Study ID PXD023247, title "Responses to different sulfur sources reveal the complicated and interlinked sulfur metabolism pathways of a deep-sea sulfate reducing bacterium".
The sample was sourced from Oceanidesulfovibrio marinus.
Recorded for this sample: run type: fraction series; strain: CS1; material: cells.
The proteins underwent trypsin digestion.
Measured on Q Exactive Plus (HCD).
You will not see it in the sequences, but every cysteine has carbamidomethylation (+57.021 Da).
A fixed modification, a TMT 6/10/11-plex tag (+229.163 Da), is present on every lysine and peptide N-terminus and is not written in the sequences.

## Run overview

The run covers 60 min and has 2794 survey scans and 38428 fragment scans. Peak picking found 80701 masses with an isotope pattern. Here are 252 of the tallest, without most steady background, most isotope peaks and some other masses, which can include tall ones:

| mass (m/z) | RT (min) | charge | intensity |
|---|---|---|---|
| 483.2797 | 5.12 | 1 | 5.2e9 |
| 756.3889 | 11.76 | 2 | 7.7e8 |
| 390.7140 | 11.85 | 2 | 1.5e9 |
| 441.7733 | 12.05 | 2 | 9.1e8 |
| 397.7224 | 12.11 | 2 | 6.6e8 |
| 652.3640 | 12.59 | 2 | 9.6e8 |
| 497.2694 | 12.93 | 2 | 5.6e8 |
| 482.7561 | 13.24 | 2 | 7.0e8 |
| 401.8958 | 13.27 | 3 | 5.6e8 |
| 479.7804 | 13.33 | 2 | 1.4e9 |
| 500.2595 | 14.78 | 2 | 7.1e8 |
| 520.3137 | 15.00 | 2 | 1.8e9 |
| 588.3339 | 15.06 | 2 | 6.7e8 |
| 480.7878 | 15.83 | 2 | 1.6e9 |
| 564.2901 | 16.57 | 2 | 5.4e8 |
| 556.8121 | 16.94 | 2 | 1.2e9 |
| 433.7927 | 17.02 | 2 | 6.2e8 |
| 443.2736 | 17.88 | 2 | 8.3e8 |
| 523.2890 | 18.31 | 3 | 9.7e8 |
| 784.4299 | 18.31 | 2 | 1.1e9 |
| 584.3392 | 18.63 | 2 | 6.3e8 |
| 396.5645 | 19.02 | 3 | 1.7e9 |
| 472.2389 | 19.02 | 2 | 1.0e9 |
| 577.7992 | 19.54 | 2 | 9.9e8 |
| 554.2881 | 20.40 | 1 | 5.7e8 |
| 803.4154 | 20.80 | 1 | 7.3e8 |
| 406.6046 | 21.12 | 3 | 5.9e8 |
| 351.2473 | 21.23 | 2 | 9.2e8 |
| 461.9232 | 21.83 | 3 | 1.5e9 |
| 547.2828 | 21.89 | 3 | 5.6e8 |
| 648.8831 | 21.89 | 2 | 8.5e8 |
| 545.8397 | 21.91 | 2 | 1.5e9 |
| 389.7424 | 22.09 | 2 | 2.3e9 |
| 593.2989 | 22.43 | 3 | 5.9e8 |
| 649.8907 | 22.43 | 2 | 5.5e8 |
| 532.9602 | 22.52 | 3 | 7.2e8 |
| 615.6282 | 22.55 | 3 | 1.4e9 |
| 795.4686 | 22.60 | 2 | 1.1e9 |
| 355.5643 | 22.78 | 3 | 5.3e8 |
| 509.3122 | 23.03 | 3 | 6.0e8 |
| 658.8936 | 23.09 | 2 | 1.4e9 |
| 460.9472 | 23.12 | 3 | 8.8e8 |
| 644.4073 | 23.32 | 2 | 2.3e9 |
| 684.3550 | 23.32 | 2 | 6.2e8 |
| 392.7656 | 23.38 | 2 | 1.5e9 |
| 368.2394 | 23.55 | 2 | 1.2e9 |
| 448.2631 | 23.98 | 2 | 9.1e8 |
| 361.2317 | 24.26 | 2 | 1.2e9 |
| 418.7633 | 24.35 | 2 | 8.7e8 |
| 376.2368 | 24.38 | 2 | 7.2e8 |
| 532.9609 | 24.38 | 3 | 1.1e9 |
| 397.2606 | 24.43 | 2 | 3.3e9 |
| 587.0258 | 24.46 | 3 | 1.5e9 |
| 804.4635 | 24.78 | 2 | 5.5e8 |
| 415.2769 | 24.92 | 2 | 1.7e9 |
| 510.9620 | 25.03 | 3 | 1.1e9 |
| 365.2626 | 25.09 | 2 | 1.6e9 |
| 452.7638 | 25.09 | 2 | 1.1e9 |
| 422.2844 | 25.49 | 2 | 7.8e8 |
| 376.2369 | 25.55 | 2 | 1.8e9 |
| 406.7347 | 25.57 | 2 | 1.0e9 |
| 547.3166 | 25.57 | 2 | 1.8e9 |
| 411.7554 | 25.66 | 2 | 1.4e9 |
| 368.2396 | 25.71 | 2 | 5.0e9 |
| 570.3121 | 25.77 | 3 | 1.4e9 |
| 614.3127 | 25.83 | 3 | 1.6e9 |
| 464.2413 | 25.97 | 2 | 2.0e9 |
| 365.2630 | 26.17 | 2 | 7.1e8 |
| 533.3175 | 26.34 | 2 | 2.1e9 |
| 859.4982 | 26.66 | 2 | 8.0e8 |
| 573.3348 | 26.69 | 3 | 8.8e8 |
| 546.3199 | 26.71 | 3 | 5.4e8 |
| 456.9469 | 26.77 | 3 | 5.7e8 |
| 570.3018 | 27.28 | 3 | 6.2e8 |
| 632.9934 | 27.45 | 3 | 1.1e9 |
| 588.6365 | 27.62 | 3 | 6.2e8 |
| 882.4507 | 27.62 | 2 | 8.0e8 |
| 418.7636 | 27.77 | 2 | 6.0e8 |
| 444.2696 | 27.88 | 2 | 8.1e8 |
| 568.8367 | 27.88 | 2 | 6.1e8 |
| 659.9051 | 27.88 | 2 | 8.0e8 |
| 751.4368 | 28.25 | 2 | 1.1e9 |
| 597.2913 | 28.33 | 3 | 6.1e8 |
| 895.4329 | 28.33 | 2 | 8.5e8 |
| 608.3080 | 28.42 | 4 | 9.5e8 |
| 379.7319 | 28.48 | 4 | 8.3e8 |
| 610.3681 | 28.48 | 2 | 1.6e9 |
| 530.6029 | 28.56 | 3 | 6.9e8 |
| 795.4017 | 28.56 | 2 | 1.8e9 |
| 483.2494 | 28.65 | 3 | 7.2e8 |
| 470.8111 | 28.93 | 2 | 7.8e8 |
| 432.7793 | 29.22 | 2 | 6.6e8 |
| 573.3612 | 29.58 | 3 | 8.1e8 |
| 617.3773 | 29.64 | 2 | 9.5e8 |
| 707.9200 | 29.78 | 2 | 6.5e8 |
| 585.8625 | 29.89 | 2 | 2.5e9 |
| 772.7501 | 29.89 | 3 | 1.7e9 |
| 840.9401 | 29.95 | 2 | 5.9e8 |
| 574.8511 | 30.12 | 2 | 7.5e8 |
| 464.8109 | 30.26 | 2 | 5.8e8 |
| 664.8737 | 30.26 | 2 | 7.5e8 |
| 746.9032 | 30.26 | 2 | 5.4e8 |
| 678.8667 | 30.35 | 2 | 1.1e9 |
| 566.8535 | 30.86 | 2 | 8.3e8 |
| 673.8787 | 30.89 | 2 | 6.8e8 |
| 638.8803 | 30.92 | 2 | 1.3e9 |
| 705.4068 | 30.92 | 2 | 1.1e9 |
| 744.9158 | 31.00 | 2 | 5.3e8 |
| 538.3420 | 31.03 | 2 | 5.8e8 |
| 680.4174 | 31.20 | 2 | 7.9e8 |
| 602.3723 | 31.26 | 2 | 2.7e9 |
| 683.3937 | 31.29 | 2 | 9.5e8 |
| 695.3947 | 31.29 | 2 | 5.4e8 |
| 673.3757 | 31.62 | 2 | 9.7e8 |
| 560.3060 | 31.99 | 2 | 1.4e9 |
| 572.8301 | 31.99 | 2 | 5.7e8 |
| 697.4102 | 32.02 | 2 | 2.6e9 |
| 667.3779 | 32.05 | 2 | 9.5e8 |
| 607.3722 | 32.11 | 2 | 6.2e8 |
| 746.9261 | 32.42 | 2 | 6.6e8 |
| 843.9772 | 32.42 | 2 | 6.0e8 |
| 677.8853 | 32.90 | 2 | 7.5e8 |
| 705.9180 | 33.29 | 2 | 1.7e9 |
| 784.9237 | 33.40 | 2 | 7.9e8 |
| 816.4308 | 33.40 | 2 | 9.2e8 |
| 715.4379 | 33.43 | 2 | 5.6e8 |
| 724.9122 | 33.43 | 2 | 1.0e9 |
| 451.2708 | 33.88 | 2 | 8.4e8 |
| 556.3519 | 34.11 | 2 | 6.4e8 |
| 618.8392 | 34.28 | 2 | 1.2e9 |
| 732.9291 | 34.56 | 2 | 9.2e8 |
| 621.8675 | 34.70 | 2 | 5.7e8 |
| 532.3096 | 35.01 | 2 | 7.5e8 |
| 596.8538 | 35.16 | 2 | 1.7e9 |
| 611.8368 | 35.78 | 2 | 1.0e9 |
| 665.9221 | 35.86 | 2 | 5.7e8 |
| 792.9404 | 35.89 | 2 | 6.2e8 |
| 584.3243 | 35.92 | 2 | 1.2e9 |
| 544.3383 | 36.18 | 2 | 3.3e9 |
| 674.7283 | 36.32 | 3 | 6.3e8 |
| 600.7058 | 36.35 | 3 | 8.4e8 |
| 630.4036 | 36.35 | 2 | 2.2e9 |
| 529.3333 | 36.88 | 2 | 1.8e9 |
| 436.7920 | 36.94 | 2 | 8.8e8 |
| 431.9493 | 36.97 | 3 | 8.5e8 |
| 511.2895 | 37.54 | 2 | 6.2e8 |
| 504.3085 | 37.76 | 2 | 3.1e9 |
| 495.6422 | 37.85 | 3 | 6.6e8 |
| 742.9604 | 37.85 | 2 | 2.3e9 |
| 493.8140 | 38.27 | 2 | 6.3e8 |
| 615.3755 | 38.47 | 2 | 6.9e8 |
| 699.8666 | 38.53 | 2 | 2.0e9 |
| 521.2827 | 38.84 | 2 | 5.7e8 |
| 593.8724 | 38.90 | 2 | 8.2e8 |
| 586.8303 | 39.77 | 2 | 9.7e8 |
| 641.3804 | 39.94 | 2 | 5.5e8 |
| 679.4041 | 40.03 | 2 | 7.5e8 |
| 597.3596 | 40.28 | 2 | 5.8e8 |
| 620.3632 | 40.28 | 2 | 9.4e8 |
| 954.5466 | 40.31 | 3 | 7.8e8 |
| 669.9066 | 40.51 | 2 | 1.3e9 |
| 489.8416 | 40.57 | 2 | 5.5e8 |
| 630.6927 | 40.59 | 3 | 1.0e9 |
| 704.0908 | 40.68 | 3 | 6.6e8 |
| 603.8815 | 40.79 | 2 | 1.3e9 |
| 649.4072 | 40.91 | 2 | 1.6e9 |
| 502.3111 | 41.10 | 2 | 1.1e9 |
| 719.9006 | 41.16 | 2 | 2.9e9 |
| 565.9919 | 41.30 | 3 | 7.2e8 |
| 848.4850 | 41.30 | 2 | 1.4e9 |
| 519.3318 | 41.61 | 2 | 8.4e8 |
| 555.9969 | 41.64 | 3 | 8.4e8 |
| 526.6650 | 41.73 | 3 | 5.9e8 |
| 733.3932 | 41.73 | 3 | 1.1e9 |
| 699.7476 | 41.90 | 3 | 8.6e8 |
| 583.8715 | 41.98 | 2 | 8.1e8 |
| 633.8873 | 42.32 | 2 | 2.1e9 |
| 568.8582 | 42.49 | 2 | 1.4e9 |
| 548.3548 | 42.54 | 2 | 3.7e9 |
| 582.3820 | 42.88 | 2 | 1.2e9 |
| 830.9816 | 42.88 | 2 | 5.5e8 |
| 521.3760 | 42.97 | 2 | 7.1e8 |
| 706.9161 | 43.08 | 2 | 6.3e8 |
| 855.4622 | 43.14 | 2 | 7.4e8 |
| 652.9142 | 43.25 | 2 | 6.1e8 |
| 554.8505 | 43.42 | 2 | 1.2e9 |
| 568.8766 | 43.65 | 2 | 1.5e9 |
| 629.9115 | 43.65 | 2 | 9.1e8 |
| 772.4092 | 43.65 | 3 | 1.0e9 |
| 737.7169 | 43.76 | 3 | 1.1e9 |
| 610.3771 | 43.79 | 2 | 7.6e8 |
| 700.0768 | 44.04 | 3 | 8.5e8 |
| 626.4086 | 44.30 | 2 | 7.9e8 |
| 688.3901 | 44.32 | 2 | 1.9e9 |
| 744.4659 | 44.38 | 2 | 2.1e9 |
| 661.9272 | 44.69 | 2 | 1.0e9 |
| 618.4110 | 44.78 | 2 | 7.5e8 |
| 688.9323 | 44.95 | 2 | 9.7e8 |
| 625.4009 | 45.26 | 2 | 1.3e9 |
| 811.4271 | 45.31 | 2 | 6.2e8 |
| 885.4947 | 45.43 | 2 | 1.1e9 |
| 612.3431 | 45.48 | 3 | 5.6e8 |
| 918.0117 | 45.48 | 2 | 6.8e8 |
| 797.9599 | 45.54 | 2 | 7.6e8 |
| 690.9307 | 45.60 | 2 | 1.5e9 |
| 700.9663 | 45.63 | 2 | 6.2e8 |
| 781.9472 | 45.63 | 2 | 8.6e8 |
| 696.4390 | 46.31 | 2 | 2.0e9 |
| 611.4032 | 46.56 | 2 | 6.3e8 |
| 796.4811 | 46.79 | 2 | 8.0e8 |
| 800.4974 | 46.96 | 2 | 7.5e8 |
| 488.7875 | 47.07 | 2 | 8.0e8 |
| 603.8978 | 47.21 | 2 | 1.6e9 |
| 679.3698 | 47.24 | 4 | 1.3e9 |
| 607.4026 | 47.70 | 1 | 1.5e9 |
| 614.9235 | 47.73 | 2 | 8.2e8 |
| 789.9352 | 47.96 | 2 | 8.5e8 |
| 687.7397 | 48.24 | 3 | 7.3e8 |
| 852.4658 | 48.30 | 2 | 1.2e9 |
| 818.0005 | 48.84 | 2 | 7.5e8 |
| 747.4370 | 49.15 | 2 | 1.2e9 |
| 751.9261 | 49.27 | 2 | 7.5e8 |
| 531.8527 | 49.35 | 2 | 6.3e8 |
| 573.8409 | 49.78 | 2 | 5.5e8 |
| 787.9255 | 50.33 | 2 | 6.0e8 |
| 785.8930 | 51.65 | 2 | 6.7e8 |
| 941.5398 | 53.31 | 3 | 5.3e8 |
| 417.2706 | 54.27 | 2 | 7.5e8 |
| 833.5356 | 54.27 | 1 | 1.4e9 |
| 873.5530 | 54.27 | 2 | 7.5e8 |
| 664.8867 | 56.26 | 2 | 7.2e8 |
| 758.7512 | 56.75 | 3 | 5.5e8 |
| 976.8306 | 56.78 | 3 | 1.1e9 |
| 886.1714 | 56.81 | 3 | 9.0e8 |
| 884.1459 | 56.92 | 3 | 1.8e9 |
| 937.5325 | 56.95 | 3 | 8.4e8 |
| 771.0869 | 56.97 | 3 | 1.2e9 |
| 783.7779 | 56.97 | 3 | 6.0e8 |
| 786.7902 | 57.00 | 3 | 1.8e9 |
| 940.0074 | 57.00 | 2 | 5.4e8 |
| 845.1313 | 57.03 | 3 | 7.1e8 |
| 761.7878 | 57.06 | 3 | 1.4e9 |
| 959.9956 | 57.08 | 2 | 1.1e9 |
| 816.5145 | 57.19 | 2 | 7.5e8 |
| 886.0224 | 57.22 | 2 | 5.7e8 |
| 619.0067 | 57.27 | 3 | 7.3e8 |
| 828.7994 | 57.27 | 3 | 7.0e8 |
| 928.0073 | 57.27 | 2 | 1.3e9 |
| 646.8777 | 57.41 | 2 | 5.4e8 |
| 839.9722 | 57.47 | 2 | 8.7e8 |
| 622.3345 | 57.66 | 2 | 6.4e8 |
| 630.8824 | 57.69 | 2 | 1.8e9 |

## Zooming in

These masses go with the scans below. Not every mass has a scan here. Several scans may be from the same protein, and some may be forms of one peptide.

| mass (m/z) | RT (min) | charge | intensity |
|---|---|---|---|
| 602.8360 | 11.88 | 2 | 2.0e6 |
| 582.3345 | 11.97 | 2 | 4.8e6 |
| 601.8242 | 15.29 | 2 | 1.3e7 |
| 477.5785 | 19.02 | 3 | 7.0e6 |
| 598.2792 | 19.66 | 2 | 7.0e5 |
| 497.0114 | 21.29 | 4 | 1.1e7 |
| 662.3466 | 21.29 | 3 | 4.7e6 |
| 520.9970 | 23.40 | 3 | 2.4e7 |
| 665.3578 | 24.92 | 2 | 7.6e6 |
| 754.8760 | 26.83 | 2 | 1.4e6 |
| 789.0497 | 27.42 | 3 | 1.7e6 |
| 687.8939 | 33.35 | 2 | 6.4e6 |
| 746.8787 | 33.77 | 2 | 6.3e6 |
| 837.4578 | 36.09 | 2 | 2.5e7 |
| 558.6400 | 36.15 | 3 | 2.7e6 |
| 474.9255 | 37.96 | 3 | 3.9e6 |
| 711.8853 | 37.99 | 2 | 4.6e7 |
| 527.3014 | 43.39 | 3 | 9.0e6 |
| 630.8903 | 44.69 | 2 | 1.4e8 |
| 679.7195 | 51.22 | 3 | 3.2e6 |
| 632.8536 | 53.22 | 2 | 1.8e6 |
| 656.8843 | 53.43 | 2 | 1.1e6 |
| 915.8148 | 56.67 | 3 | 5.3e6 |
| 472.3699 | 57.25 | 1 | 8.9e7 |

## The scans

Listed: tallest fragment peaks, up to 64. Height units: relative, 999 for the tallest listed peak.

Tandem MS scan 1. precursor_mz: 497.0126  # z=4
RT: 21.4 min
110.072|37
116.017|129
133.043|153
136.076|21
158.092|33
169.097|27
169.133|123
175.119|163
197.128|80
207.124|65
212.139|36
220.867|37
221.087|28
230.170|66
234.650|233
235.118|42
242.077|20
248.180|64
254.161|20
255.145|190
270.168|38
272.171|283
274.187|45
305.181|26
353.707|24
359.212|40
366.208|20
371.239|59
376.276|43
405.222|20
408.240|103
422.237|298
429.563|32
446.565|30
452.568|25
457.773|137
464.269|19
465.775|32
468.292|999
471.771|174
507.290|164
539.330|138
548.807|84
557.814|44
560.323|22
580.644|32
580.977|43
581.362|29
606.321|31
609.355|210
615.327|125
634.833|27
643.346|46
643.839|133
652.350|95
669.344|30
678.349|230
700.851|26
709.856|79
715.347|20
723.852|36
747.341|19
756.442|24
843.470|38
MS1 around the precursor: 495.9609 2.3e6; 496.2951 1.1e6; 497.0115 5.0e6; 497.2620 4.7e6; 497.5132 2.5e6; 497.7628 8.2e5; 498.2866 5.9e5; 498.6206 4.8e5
Fragment assignments: 175.119 y1, 272.171 y2, 371.239 y3, 468.292 y4, 234.650 y4^2, 539.330 y5, 270.168 y5^2, 359.212 b1, 609.355 b3, 305.181 b3^2, 353.707 b4^2, 843.470 b5, 422.237 b5^2, 471.771 b6^2, 507.290 b7^2, 557.814 b8^2, 615.327 b9^2, 643.839 b10^2, 429.563 b10^3, 723.852 b11^2, 158.092 y1-17, 254.161 y2-18, 255.145 y2-17, 548.807 b8-18^2, 606.321 b9-18^2, 634.833 b10-18^2, 581.362 a3, 169.097 int. AP, 169.133 int. PV-28, 197.128 int. PV, 207.124 int. PH-28, 235.118 int. PH, 405.222 int. PHVA, 110.072 Imm-H, 133.043 Imm-C(cam), 230.170 whole tag
Possible sequences:
1) EHLPHVATDGCAPVPR (very strong, 99%)

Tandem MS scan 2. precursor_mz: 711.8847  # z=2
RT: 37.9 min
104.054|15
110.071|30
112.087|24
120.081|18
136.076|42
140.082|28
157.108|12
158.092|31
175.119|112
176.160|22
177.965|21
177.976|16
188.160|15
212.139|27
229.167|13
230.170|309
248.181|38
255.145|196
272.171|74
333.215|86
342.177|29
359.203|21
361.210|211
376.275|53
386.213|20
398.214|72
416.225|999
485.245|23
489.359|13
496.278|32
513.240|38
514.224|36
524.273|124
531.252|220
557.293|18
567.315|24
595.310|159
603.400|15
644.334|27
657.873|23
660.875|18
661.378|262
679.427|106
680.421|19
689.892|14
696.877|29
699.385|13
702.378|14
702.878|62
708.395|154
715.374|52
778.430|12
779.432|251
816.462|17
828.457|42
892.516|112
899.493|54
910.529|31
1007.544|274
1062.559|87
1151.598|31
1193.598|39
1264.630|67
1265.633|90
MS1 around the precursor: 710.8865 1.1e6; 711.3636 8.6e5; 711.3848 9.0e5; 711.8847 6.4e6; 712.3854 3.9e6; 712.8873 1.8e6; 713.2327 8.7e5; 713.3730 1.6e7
Fragment assignments: 175.119 y1, 272.171 y2, 359.203 y3, 416.225 y4, 531.252 y5, 644.334 y6, 715.374 y7, 828.457 y8, 899.493 y9, 1062.559 y10, 361.210 b1, 524.273 b2, 595.310 b3, 708.395 b4, 779.432 b5, 892.516 b6, 1007.544 b7, 1151.598 b9, 157.108 y1-18, 158.092 y1-17, 255.145 y2-17, 342.177 y3-17, 398.214 y4-18, 513.240 y5-18, 514.224 y5-17, 333.215 a1, 496.278 a2, 567.315 a3, 702.878 precursor-18^2, 104.054 Imm-M, 112.087 Imm-R-17, 136.076 Imm-Y, 230.170 whole tag
Possible sequences:
1) MYALAIN(deam)GSPR (very strong, 99%)

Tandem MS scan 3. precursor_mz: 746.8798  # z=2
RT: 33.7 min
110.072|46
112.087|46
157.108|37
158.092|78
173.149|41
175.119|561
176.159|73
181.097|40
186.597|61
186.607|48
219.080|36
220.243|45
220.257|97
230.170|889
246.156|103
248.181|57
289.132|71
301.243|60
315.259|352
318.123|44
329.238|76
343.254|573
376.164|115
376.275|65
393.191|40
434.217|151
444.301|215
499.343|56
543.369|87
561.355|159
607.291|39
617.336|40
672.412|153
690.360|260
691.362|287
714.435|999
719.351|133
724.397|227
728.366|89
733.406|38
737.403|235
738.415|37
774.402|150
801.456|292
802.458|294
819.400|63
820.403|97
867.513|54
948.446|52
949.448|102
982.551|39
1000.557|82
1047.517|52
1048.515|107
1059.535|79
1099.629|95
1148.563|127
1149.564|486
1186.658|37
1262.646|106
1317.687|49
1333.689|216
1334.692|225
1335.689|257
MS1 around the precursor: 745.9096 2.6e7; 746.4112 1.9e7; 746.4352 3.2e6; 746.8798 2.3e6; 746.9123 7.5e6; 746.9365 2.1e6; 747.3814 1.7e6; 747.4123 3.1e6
Fragment assignments: 175.119 y1, 434.217 y3, 719.351 y6, 774.402 b5, 1059.535 b8, 157.108 y1-18, 158.092 y1-17, 318.123 y2-17, 112.087 Imm-R-17, 230.170 whole tag
Possible sequences:
1) GQMIDIGDVCR (strong, 90%)
Probable second peptide in the scan: ITVEEPTVSMR (2+), giving 393.191 y3, 444.301 b2, 543.369 b3, 672.412 b4, 690.360 y6, 801.456 b5, 819.400 y7, 948.446 y8, 1047.517 y9, 1148.563 y10

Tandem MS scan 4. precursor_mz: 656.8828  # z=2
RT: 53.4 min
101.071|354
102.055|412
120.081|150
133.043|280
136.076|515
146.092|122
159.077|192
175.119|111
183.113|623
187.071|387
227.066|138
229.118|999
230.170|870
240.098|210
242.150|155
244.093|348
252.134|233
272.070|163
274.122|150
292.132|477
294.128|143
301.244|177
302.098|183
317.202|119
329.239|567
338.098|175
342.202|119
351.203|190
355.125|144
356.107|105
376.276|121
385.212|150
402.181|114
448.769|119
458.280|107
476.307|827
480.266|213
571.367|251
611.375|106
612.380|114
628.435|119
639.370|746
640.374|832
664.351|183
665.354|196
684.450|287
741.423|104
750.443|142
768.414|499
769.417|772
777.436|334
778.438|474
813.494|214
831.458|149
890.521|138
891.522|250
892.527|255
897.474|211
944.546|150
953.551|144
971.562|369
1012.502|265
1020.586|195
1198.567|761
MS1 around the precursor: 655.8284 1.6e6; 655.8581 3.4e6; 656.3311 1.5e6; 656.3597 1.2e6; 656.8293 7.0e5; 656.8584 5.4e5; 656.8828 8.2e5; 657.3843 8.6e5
Fragment assignments: nothing assigned
Possible sequences: no reliable match

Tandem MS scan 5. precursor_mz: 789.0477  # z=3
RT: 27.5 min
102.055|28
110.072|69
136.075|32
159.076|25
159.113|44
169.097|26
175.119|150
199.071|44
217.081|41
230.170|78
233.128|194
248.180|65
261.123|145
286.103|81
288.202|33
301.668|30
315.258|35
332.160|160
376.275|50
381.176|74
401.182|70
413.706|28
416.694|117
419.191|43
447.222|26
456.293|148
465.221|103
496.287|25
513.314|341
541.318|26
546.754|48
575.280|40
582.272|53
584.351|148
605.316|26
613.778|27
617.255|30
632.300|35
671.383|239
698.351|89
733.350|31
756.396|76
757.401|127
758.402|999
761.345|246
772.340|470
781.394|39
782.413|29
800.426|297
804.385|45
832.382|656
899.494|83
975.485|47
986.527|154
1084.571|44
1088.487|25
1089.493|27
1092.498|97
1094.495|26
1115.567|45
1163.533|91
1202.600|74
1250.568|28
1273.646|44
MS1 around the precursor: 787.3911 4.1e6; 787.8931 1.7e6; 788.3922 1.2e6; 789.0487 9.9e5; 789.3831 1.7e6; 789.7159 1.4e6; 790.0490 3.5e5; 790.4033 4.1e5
Fragment assignments: 175.119 y1, 288.202 y2, 456.293 y4, 513.314 y5, 584.351 y6, 671.383 y7, 800.426 y8, 899.494 y9, 986.527 y10, 1115.567 y11, 1202.600 y12, 1273.646 y13, 447.222 b2, 575.280 b3, 632.300 b4, 761.345 b5, 832.382 b6, 1092.498 b8, 1163.533 b9, 1250.568 b10, 496.287 y5-17, 782.413 y8-18, 733.350 a5, 804.385 a6, 159.076 int. AS, 169.097 int. AP, 199.071 int. SE-18, 217.081 int. SE, 233.128 int. PY-28, 261.123 int. PY, 332.160 int. APY, 419.191 int. PYAS, 102.055 Imm-E, 136.075 Imm-Y, 230.170 whole tag
Possible sequences:
1) GCQGEAPYASESVESAGPALR (very strong, 99%)

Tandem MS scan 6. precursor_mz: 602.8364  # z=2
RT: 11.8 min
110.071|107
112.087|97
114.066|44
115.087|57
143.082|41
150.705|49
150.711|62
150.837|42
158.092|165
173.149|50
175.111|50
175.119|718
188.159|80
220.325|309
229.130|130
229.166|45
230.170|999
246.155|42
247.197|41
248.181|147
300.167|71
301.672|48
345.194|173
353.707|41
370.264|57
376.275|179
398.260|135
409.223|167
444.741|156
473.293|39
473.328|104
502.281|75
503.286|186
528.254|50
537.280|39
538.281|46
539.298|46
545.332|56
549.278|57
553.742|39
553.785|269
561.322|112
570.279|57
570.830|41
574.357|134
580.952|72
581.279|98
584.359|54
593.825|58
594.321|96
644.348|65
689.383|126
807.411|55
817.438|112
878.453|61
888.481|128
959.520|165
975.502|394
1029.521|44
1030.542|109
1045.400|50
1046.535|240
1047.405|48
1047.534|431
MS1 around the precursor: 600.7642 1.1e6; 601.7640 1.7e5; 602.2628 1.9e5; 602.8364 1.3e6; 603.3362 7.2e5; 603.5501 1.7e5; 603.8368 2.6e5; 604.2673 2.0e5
Fragment assignments: 175.119 y1, 246.155 y2, 644.348 y6, 807.411 y7, 878.453 y8, 398.260 b2, 561.322 b3, 689.383 b4, 817.438 b5, 888.481 b6, 959.520 b7, 1030.542 b8, 158.092 y1-17, 229.130 y2-17, 300.167 y3-17, 370.264 a2, 593.825 precursor-18^2, 594.321 precursor-17^2, 112.087 Imm-R-17, 230.170 whole tag
Possible sequences:
1) PAYQQAAAR (very strong, 99%)

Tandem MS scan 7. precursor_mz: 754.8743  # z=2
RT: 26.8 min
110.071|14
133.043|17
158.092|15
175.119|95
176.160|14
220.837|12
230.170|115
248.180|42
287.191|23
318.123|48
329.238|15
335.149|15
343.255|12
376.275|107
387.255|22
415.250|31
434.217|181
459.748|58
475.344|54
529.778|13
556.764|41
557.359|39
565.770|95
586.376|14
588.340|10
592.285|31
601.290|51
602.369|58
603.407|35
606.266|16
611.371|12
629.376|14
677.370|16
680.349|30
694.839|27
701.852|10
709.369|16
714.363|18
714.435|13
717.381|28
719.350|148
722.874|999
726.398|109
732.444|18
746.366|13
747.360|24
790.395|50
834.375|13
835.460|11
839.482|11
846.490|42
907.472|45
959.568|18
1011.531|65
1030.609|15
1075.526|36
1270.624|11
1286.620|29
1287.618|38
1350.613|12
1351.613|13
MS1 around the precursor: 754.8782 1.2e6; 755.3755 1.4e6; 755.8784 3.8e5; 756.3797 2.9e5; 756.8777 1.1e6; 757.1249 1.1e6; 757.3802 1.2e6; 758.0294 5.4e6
Compared with scan 3, the neutral mass is about 15.99 Da heavier. Recurring here: scan 3's y1, y3 and y6. Shifted by that mass: that scan's b5 to 790.395, b8 to 1075.526.
Fragment assignments: 175.119 y1, 335.149 y2, 434.217 y3, 606.266 y5, 719.350 y6, 834.375 y7, 287.191 b1, 415.250 b2, 790.395 b5, 1075.526 b8, 158.092 y1-17, 318.123 y2-17, 611.371 b4-64, 726.398 b5-64, 839.482 b6-64, 1011.531 b8-64, 1270.624 b10-64, 387.255 a2, 722.874 precursor-64^2, 746.366 precursor-17^2, 133.043 Imm-C(cam), 230.170 whole tag
Possible sequences:
1) GQM(ox)IDIGDVCR (very strong, 99%)

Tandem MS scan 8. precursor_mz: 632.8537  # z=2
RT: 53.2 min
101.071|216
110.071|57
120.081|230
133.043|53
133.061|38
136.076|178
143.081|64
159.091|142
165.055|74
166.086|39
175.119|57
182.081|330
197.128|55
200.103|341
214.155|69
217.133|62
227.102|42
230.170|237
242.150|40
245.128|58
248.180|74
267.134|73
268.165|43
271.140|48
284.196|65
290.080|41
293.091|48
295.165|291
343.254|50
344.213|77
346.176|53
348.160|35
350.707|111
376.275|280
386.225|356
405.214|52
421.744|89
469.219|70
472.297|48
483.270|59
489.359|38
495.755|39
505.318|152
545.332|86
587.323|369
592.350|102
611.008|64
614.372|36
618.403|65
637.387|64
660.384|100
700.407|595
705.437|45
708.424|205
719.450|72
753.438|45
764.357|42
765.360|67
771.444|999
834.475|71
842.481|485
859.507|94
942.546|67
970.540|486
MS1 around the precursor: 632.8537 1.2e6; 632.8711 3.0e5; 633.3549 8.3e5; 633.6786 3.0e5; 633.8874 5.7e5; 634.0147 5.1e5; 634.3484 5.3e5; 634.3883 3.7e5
Fragment assignments: 182.081 y1, 295.165 y2, 343.254 b1, 472.297 b2, 587.323 b3, 700.407 b4, 771.444 b5, 842.481 b6, 970.540 b7, 405.214 y3-18, 753.438 b5-18, 942.546 a7, 143.081 int. AA, 200.103 int. AQ, 214.155 int. QL-28, 242.150 int. QL, 271.140 int. AAQ, 101.071 Imm-Q, 136.076 Imm-Y, 230.170 whole tag
Possible sequences:
1) LEDLAAQLY (very strong, 99%)

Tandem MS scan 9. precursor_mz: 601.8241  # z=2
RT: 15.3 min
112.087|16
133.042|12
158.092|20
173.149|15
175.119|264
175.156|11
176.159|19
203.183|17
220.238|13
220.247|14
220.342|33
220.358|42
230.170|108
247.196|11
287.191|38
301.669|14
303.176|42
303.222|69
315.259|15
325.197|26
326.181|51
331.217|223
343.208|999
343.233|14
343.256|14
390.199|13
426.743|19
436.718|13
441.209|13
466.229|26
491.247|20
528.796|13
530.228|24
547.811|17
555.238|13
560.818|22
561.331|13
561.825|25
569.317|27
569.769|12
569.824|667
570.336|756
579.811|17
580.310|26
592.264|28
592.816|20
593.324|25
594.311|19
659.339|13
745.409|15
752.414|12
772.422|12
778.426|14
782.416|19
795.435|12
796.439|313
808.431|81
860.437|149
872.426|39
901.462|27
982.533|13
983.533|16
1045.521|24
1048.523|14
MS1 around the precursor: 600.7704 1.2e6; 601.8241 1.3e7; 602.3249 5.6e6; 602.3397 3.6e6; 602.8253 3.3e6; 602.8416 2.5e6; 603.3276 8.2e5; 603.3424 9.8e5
Fragment assignments: 175.119 y1, 343.208 y3, 872.426 y8, 436.718 y8^2, 331.217 b1, 745.409 b5, 860.437 b6, 158.092 y1-17, 325.197 y3-18, 326.181 y3-17, 441.209 y4-17, 808.431 y8-64, 796.439 b6-64, 303.222 a1, 569.824 precursor-64^2, 592.816 precursor-18^2, 530.228 int. PM(ox)AVD, 112.087 Imm-R-17, 230.170 whole tag
Possible sequences:
1) TPM(ox)AVDPAR (very weak, 35%)

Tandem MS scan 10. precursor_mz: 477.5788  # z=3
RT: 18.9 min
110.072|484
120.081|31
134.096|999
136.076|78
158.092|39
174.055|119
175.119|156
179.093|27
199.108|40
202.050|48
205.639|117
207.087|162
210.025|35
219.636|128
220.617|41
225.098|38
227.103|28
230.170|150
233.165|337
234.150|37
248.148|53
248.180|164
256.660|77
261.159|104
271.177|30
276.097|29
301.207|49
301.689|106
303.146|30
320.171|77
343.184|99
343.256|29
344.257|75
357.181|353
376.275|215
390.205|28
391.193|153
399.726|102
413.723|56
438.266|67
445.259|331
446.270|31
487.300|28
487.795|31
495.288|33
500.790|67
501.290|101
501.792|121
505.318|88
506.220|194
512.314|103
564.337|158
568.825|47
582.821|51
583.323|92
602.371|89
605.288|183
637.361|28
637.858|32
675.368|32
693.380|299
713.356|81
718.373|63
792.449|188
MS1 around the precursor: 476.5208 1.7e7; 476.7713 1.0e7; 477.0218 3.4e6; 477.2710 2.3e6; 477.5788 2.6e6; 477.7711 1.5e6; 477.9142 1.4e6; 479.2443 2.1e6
Fragment assignments: nothing assigned
Possible sequences: none found

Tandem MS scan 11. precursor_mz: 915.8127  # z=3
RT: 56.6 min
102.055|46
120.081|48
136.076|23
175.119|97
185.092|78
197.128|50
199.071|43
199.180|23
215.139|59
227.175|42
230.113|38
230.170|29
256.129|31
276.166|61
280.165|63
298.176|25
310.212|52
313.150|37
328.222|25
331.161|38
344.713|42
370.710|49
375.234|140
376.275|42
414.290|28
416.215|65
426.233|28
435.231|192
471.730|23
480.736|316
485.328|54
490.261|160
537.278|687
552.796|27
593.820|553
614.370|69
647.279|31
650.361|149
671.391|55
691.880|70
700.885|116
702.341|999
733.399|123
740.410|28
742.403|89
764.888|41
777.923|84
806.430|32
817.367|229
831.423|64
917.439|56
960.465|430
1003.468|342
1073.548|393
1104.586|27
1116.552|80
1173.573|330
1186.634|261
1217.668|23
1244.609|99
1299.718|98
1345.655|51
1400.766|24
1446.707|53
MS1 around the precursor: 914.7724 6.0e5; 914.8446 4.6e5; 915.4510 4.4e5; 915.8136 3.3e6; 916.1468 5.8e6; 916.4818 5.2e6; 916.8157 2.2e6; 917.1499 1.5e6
Fragment assignments: 175.119 y1, 276.166 y2, 375.234 y3, 490.261 y4, 702.341 y6, 817.367 y7, 1003.468 y9, 1116.552 y10, 1173.573 y11, 1244.609 y12, 1345.655 y13, 1446.707 y14, 414.290 b2, 485.328 b3, 614.370 b4, 671.391 b5, 831.423 b6, 960.465 b7, 1073.548 b8, 1186.634 b9, 1299.718 b10, 1400.766 b11, 197.128 int. LT-18, 199.180 int. LL-28, 215.139 int. LT, 227.175 int. LL, 230.113 int. TAG, 310.212 int. LLT-18, 328.222 int. LLT, 331.161 int. TTAG, 102.055 Imm-E, 230.170 whole tag
Possible sequences:
1) LAAEGCELLLTTAGLSVDPDDVTR (very strong, 99%)

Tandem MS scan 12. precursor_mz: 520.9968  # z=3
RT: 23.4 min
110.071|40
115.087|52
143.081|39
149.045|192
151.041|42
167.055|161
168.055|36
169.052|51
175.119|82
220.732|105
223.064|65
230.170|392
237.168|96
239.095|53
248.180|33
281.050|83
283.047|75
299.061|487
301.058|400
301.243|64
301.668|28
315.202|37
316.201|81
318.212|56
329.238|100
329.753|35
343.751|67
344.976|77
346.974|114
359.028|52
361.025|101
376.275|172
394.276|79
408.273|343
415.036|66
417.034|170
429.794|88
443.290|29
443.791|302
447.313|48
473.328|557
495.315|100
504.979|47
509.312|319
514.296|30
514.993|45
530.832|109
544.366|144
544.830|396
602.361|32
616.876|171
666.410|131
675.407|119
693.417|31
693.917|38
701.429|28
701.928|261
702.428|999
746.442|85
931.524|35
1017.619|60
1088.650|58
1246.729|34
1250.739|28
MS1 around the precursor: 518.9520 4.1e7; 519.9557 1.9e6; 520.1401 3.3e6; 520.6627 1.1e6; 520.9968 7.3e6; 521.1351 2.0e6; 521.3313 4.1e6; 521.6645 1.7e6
Fragment assignments: 376.275 y1, 473.328 y2, 237.168 y2^2, 544.366 y3, 675.407 y4, 746.442 y5, 616.876 y7^2, 329.238 b1, 343.751 b2^2, 408.273 b3^2, 443.791 b4^2, 1017.619 b5, 509.312 b5^2, 1088.650 b6, 544.830 b6^2, 301.243 a1, 514.993 precursor-18^3, 230.170 whole tag
Possible sequences:
1) VKEAMAPK (very strong, 99%)

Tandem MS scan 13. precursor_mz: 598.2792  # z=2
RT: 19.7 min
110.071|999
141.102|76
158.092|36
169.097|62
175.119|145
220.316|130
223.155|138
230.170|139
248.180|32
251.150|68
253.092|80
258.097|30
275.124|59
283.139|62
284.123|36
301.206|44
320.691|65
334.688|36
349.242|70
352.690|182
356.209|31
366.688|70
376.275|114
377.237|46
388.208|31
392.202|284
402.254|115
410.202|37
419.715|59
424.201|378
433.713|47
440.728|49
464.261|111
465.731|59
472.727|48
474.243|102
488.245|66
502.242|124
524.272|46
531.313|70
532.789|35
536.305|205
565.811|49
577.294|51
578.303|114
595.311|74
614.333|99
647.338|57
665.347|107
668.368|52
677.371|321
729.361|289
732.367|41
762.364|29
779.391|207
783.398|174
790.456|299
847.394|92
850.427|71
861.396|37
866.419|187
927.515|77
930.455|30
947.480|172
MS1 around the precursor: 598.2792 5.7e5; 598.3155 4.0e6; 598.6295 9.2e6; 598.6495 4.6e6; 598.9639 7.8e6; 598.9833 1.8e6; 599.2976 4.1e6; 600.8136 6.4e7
Fragment assignments: nothing assigned
Possible sequences: no confident match
Some peaks fit a peptide that may have been co-isolated: FM(ox)AHDPANECK (3+), giving 376.275 y1, 524.272 b2, 536.305 y2, 595.311 b3, 665.347 y3, 732.367 b4, 779.391 y4, 847.394 b5, 850.427 y5, 947.480 y6

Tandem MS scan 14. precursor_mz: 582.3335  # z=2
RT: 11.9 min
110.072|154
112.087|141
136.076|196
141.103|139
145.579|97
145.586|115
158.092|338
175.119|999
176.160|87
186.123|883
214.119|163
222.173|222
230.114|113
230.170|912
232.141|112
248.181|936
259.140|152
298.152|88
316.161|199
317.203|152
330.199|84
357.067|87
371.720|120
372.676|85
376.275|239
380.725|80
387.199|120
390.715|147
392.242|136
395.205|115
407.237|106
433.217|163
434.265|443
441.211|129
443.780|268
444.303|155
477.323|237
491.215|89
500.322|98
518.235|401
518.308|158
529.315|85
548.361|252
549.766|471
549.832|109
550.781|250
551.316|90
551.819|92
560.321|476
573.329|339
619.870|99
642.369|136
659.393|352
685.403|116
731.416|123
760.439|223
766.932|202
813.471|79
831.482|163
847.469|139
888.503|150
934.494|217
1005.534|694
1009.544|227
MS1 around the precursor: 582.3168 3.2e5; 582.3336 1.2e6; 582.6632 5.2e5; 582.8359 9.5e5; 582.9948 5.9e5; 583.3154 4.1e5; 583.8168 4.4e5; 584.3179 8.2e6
Fragment assignments: 175.119 y1, 847.469 y9, 317.203 b1, 560.321 b4, 659.393 b5, 760.439 b6, 831.482 b7, 888.503 b8, 158.092 y1-17, 259.140 y2-17, 316.161 y3-17, 387.199 y4-17, 685.403 y7-18, 813.471 b7-18, 573.329 precursor-18^2, 230.114 int. TAG, 112.087 Imm-R-17, 230.170 whole tag
Possible sequences:
1) SGSVVTAGTR (very strong, 99%)

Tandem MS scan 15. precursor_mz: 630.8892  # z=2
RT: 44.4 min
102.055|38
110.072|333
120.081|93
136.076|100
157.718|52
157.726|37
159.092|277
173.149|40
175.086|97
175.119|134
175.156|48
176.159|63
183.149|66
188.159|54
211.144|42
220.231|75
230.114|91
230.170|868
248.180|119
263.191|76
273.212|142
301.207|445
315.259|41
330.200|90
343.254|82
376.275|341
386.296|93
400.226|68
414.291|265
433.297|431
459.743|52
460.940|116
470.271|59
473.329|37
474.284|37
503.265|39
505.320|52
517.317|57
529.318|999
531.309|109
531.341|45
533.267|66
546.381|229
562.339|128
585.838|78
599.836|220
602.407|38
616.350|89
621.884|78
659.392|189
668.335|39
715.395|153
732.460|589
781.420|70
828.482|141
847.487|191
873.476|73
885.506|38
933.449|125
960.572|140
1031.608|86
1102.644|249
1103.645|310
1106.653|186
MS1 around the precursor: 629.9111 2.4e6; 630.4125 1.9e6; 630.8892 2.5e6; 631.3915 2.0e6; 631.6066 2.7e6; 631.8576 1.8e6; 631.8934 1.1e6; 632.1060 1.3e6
Fragment assignments: 376.275 y1, 433.297 y2, 546.381 y3, 732.460 y4, 847.487 y5, 960.572 y6, 301.207 b1, 414.291 b2, 529.318 b3, 715.395 b4, 828.482 b5, 885.506 b6, 273.212 a1, 386.296 a2, 621.884 precursor-18^2, 159.092 Imm-W, 230.170 whole tag
Possible sequences:
1) AIDWLGK (very strong, 99%)

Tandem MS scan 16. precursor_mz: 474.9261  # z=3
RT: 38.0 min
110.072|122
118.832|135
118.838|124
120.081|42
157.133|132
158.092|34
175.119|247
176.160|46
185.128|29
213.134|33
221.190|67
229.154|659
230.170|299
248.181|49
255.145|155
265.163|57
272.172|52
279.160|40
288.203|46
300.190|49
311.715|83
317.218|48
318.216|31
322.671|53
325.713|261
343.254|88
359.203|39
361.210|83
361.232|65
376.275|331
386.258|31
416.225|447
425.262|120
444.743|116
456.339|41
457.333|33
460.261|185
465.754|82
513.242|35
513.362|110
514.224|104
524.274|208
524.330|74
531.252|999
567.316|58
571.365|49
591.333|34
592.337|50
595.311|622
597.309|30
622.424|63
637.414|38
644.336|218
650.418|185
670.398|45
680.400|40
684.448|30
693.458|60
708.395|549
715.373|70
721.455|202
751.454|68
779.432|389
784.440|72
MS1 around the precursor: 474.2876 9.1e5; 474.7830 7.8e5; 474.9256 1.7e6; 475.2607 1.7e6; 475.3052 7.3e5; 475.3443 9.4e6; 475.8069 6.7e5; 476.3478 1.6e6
Same neutral mass as scan 2, in a different charge state and at about the same time. Recurring here: that scan's b5, y1, y2, y3, y4, y5, y6 and y7.
Fragment assignments: 175.119 y1, 272.172 y2, 359.203 y3, 416.225 y4, 531.252 y5, 644.336 y6, 322.671 y6^2, 715.373 y7, 361.210 b1, 524.274 b2, 595.311 b3, 708.395 b4, 779.432 b5, 158.092 y1-17, 255.145 y2-17, 513.242 y5-18, 514.224 y5-17, 567.316 a3, 680.400 a4, 157.133 int. AL-28, 185.128 int. AL, 230.170 whole tag
Possible sequences:
1) MYALAIN(deam)GSPR (very strong, 99%)

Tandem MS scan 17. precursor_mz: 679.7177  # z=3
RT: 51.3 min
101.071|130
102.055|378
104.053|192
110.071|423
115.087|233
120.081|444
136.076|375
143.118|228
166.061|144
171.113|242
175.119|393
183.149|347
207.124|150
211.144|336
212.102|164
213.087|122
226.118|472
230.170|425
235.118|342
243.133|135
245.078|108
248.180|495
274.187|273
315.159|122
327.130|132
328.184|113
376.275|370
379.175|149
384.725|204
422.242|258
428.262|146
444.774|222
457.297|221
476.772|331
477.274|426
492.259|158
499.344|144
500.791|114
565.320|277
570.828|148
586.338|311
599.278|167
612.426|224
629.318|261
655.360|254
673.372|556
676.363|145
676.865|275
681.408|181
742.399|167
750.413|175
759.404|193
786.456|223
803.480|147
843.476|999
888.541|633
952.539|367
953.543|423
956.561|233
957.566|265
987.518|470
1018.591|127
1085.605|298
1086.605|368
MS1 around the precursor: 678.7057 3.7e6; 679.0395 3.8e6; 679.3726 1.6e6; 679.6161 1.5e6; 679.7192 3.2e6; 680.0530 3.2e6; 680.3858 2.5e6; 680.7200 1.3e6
Fragment assignments: 175.119 y1, 379.175 y3, 492.259 y4, 629.318 y5, 315.159 y5^2, 742.399 y6, 952.539 y8, 476.772 y8^2, 457.297 b3, 586.338 b4, 673.372 b5, 786.456 b6, 843.476 b7, 956.561 b8, 1085.605 b9, 428.262 y4-64, 565.320 y5-64, 888.541 y8-64, 444.774 y8-64^2, 655.360 b5-18, 102.055 Imm-E, 104.053 Imm-M, 110.071 Imm-H, 230.170 whole tag, 953.543 y8 iso1, 957.566 b8 iso1, 1086.605 b9 iso1
Possible sequences:
1) GAVESLGLEPLLHLGM(ox)R (very strong, 99%)

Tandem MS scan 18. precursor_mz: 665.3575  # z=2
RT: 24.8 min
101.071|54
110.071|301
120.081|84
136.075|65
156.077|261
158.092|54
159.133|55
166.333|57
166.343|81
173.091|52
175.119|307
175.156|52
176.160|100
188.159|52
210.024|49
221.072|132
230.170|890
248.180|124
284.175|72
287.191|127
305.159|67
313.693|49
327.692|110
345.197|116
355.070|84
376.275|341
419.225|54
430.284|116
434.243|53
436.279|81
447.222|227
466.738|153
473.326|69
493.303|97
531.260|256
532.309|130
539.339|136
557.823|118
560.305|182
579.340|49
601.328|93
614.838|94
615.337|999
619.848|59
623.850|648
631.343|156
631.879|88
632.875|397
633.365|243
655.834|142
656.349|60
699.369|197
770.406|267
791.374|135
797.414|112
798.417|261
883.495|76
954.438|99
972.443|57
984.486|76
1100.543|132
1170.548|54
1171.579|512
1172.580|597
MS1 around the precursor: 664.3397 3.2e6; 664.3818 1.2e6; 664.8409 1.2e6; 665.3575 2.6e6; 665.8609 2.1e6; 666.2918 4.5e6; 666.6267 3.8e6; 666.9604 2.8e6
Fragment assignments: 376.275 y1, 539.339 y2, 699.369 y3, 770.406 y4, 883.495 y5, 287.191 b1, 447.222 b2, 560.305 b3, 631.343 b4, 791.374 b5, 954.438 b6, 419.225 a2, 532.309 a3, 656.349 precursor-18^2, 136.075 Imm-Y, 230.170 whole tag
Possible sequences:
1) GCIACYK (very strong, 99%)

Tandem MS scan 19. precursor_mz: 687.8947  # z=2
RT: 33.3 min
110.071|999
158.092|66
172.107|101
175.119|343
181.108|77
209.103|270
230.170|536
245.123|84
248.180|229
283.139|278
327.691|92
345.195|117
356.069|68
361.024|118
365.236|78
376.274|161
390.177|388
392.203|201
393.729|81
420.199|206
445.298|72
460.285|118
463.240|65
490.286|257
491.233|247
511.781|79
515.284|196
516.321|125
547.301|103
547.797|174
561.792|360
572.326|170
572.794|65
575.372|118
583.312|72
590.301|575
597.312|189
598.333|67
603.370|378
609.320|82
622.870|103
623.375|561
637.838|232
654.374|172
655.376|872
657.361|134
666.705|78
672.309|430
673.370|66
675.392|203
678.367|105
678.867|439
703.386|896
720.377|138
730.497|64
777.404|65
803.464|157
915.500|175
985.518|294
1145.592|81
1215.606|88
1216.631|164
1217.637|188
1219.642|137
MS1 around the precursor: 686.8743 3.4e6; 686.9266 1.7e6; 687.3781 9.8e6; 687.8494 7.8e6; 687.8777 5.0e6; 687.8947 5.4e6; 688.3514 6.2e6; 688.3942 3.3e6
Fragment assignments: 175.119 y1, 460.285 y4, 803.464 y7, 572.326 b4, 673.370 b5, 915.500 b7, 158.092 y1-17, 245.123 y2-17, 230.170 whole tag
Possible sequences:
1) GGLDTIEVVSR (strong, 90%)

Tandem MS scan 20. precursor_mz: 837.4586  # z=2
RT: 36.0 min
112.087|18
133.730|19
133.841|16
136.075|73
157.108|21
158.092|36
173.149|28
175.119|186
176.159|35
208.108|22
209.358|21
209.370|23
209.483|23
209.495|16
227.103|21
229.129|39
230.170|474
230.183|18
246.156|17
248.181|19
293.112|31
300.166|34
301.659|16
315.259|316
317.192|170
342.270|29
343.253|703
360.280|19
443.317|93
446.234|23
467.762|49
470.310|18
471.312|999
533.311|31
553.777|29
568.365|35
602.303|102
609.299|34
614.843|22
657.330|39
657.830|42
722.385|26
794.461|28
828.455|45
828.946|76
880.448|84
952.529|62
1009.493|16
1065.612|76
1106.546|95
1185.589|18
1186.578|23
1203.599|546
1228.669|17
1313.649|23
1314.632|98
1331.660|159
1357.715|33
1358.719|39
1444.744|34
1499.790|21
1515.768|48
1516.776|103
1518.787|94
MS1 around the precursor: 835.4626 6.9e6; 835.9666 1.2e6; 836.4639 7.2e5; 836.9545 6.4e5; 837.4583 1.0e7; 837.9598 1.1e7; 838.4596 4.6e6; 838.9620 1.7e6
Fragment assignments: 175.119 y1, 246.156 y2, 317.192 y3, 446.234 y4, 609.299 y5, 722.385 y6, 880.448 y8, 1009.493 y9, 1106.546 y10, 553.777 y10^2, 1203.599 y11, 602.303 y11^2, 1331.660 y12, 343.253 b1, 471.312 b2, 568.365 b3, 794.461 b5, 952.529 b7, 1065.612 b8, 1228.669 b9, 1357.715 b10, 1499.790 b12, 157.108 y1-18, 158.092 y1-17, 229.129 y2-17, 300.166 y3-17, 1185.589 y11-18, 1186.578 y11-17, 1313.649 y12-18, 1314.632 y12-17, 657.330 y12-18^2, 315.259 a1, 443.317 a2, 828.455 precursor-18^2, 828.946 precursor-17^2, 227.103 int. PE, 293.112 int. YE, 112.087 Imm-R-17, 136.075 Imm-Y, 230.170 whole tag, 657.830 y12-18^2 iso1, 1358.719 b10 iso1
Possible sequences:
1) IQPPESALYEAAR (very strong, 99%)

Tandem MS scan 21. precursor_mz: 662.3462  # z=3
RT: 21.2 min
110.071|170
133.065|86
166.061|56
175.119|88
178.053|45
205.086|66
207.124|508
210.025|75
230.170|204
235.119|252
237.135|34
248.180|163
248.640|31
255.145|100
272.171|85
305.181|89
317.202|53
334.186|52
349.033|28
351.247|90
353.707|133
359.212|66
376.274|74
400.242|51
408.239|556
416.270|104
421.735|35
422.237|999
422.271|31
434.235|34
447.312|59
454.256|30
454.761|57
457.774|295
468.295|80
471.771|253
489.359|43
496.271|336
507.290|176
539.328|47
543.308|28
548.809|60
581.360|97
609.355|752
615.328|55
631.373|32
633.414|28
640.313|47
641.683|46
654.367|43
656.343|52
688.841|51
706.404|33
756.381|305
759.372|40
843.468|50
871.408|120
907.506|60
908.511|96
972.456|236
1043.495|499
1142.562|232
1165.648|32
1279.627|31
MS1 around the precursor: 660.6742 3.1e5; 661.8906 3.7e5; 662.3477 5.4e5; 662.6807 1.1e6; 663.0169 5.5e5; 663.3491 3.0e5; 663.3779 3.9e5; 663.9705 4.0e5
Same neutral mass as scan 1, at another charge and at about the same time. The peaks in common include scan 1's b5^2, b6^2, b7^2, b9^2, y1, y2, y4 and y5.
Fragment assignments: 175.119 y1, 272.171 y2, 468.295 y4, 539.328 y5, 756.381 y7, 871.408 y8, 972.456 y9, 1043.495 y10, 1142.562 y11, 1279.627 y12, 640.313 y12^2, 688.841 y13^2, 359.212 b1, 496.271 b2, 248.640 b2^2, 609.355 b3, 305.181 b3^2, 706.404 b4, 353.707 b4^2, 843.468 b5, 422.237 b5^2, 471.771 b6^2, 507.290 b7^2, 615.328 b9^2, 759.372 b12^2, 255.145 y2-17, 548.809 b8-18^2, 581.360 a3, 656.343 precursor-18^3, 207.124 int. PH-28, 235.119 int. PH, 237.135 int. HV, 334.186 int. PHV, 110.071 Imm-H, 230.170 whole tag
Possible sequences:
1) EHLPHVATDGCAPVPR (very strong, 99%)

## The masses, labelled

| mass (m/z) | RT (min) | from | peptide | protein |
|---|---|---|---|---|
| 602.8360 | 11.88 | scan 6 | PAYQQAAAR | cobT |
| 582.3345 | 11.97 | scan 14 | SGSVVTAGTR | Trehalose-binding protein (A0A6P1ZDQ5) |
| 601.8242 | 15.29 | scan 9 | TPM(ox)AVDPAR (only a guess) | cobT, if the peptide is right |
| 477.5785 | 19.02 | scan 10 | not assigned | - |
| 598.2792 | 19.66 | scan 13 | not assigned | - |
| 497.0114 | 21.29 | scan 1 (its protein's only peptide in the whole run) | EHLPHVATDGCAPVPR | Uncharacterized protein (A0ABX6NDK6) (rests on one peptide) |
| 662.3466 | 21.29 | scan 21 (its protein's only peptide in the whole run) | EHLPHVATDGCAPVPR | Uncharacterized protein (A0ABX6NDK6) (rests on one peptide) |
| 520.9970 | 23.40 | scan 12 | VKEAMAPK | CSN2 of Bos taurus, a contaminant |
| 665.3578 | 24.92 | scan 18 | GCIACYK | Flavodoxin family protein (A0A6P1ZI48) |
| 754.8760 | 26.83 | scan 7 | GQM(ox)IDIGDVCR | Trehalose-binding protein (A0A6P1ZDQ5) |
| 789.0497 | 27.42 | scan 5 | GCQGEAPYASESVESAGPALR | Trehalose-binding protein (A0A6P1ZDQ5) |
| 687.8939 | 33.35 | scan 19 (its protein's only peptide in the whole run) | GGLDTIEVVSR | MobC family plasmid mobilization relaxosome protein (A0ABX6NFZ1) (rests on one peptide) |
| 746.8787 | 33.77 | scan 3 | GQMIDIGDVCR | Trehalose-binding protein (A0A6P1ZDQ5) |
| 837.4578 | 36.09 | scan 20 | IQPPESALYEAAR | cobT |
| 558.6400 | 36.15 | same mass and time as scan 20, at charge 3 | IQPPESALYEAAR | cobT |
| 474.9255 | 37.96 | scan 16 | MYALAIN(deam)GSPR | Flavodoxin family protein (A0A6P1ZI48) |
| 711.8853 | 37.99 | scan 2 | MYALAIN(deam)GSPR | Flavodoxin family protein (A0A6P1ZI48) |
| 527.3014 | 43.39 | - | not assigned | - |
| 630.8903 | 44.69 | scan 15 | AIDWLGK | Flavodoxin family protein (A0A6P1ZI48) |
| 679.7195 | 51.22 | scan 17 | GAVESLGLEPLLHLGM(ox)R | cobT |
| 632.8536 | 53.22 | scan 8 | LEDLAAQLY | cobT |
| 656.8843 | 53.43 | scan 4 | not assigned | - |
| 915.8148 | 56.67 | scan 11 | LAAEGCELLLTTAGLSVDPDDVTR | Trehalose-binding protein (A0A6P1ZDQ5) |
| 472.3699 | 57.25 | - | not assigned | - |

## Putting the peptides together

- Scans 2, 15, 16 and 18: 3 peptides of Flavodoxin family protein (DQK91_06290, A0A6P1ZI48). These scans cover residues 1-11, 46-52 and 181-187 of its 203 residues.
- Scans 3, 5, 7, 11 and 14: 4 peptides of Trehalose-binding protein (DQK91_15315, A0A6P1ZDQ5). These scans cover residues 194-214, 246-256, 339-348 and 440-463 of its 553 residues.
- Scans 6, 8, 17 and 20: 4 peptides of Nicotinate-nucleotide--dimethylbenzimidazole phosphoribosyltransferase (cobT, A0A6P1ZD86). These scans cover residues 6-27, 43-51 and 310-326 of its 361 residues. Scan 9 may belong here too.